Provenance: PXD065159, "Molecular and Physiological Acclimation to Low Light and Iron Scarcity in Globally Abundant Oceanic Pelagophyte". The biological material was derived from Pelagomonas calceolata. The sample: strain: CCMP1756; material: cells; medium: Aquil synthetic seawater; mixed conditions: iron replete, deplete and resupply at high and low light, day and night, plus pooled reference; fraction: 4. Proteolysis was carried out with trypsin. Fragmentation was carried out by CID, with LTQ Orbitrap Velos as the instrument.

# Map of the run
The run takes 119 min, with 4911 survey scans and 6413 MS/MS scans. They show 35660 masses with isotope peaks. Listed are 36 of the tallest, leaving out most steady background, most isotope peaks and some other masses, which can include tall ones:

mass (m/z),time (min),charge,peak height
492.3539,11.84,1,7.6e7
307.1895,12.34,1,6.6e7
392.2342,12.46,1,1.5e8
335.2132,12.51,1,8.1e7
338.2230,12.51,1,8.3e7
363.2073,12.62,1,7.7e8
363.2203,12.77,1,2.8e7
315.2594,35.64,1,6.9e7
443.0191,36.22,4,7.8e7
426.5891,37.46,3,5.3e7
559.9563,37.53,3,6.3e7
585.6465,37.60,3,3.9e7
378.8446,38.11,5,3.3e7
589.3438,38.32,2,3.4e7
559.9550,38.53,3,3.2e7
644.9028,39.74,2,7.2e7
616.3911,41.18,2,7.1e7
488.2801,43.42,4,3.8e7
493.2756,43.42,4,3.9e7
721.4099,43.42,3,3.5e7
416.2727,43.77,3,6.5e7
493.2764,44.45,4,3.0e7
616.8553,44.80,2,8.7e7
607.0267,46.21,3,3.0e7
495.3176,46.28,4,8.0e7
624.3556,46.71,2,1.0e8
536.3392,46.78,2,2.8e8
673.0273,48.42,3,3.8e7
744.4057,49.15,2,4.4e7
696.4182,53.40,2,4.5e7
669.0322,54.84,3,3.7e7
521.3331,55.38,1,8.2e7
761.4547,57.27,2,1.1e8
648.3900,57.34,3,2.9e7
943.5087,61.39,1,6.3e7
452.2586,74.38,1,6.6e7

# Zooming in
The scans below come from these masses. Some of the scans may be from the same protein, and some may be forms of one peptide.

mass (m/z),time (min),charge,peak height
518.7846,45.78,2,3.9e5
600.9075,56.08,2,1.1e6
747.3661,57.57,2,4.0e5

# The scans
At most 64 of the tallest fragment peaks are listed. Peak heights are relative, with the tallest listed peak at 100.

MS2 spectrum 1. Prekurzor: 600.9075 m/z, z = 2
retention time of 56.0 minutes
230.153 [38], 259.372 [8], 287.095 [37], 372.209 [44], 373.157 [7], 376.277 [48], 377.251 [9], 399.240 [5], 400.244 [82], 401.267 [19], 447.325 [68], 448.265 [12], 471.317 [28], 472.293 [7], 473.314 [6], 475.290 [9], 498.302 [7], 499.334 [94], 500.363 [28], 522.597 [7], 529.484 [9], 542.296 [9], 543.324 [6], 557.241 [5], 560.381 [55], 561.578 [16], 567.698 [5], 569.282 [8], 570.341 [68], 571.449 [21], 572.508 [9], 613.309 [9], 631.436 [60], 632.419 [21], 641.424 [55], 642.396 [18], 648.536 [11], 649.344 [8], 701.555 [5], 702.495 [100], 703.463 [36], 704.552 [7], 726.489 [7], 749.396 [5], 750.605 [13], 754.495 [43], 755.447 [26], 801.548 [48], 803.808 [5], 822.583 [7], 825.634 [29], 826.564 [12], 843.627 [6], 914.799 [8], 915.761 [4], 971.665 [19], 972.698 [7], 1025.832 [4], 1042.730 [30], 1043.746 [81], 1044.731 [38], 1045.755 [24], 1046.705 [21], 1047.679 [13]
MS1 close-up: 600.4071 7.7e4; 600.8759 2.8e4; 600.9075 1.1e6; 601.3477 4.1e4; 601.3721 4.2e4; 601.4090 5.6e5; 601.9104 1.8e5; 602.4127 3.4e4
Labelled peaks:
376.277  y1
401.267  y6^2+
447.325  y2
499.334  b3
560.381  y3
631.436  y4
641.424  b5
702.495  y5
754.495  b6
801.548  y6
What it could be:
1. [TMT6plex]-GLVAALAK[TMT6plex] (99%)
Source protein: serine C-palmitoyltransferase (PECAL_2P16090, A0A8J2SDQ8)

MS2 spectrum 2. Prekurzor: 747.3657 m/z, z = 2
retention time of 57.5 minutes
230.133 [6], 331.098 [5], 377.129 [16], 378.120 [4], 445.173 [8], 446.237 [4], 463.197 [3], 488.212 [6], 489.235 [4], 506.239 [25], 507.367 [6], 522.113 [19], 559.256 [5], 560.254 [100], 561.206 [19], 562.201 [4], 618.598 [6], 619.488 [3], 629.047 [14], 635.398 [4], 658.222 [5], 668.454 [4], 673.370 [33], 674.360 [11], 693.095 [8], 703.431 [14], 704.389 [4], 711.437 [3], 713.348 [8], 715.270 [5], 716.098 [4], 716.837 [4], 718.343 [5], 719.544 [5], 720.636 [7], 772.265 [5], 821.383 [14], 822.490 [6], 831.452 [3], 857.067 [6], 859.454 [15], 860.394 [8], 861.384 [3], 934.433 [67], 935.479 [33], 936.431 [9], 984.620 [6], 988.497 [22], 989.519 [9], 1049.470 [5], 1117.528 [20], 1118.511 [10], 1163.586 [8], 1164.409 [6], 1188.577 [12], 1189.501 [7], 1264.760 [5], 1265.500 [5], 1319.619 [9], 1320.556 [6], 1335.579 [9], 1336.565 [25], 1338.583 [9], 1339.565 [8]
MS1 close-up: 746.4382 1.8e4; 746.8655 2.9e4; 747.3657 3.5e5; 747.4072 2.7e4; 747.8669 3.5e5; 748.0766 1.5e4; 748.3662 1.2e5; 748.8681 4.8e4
Labelled peaks:
445.173  WEE internal
506.239  y4
673.370  b4
831.452  a5
859.454  b5
934.433  y7
988.497  b6
1049.470  y8
1117.528  b7
1188.577  b8
1319.619  b9
What it could be:
1. [TMT6plex]-TNDIWEEAMR (99%)
Source protein: Intraflagellar transport protein 172 homolog (PECAL_2P19090, A0A8J2SIY0)

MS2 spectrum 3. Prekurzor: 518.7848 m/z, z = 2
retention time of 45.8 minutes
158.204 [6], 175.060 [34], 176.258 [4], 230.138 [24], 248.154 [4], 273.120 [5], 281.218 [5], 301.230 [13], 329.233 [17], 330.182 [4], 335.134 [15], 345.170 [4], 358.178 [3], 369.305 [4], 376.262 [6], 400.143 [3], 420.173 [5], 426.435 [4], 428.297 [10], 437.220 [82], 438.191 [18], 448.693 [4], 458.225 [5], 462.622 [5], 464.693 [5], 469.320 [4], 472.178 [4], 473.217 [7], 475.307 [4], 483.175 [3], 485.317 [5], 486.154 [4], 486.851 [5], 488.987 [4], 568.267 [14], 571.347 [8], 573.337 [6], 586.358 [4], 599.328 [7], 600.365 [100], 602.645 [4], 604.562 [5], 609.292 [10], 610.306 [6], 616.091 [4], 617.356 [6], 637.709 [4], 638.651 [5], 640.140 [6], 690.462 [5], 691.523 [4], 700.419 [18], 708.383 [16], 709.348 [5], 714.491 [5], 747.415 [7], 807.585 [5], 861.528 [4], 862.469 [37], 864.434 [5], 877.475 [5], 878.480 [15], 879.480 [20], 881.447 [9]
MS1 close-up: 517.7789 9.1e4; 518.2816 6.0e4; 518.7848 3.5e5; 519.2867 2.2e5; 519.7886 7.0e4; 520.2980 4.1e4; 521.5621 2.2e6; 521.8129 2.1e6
Labelled peaks:
273.120  y2-NH3
301.230  a1
329.233  b1
420.173  y3-NH3
428.297  b2
437.220  y3
485.317  b3
600.365  b4
747.415  b5
862.469  b6
What it could be:
1. [TMT6plex]-VVGDFDR (80%)
2. none of these (20%)
Source protein: Plastid lipid-associated protein/fibrillin conserved domain-containing protein (PCAL00307_LOCUS20400, A0A7S4A6H3), if the peptide is right

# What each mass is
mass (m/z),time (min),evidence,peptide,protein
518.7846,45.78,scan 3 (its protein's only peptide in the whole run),[TMT6plex]-VVGDFDR (uncertain),"Plastid lipid-associated protein/fibrillin conserved domain-containing protein (A0A7S4A6H3), if the peptide is right (rests on one peptide)"
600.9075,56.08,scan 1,[TMT6plex]-GLVAALAK[TMT6plex],serine C-palmitoyltransferase (A0A8J2SDQ8)
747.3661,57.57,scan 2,[TMT6plex]-TNDIWEEAMR,Intraflagellar transport protein 172 homolog (A0A8J2SIY0)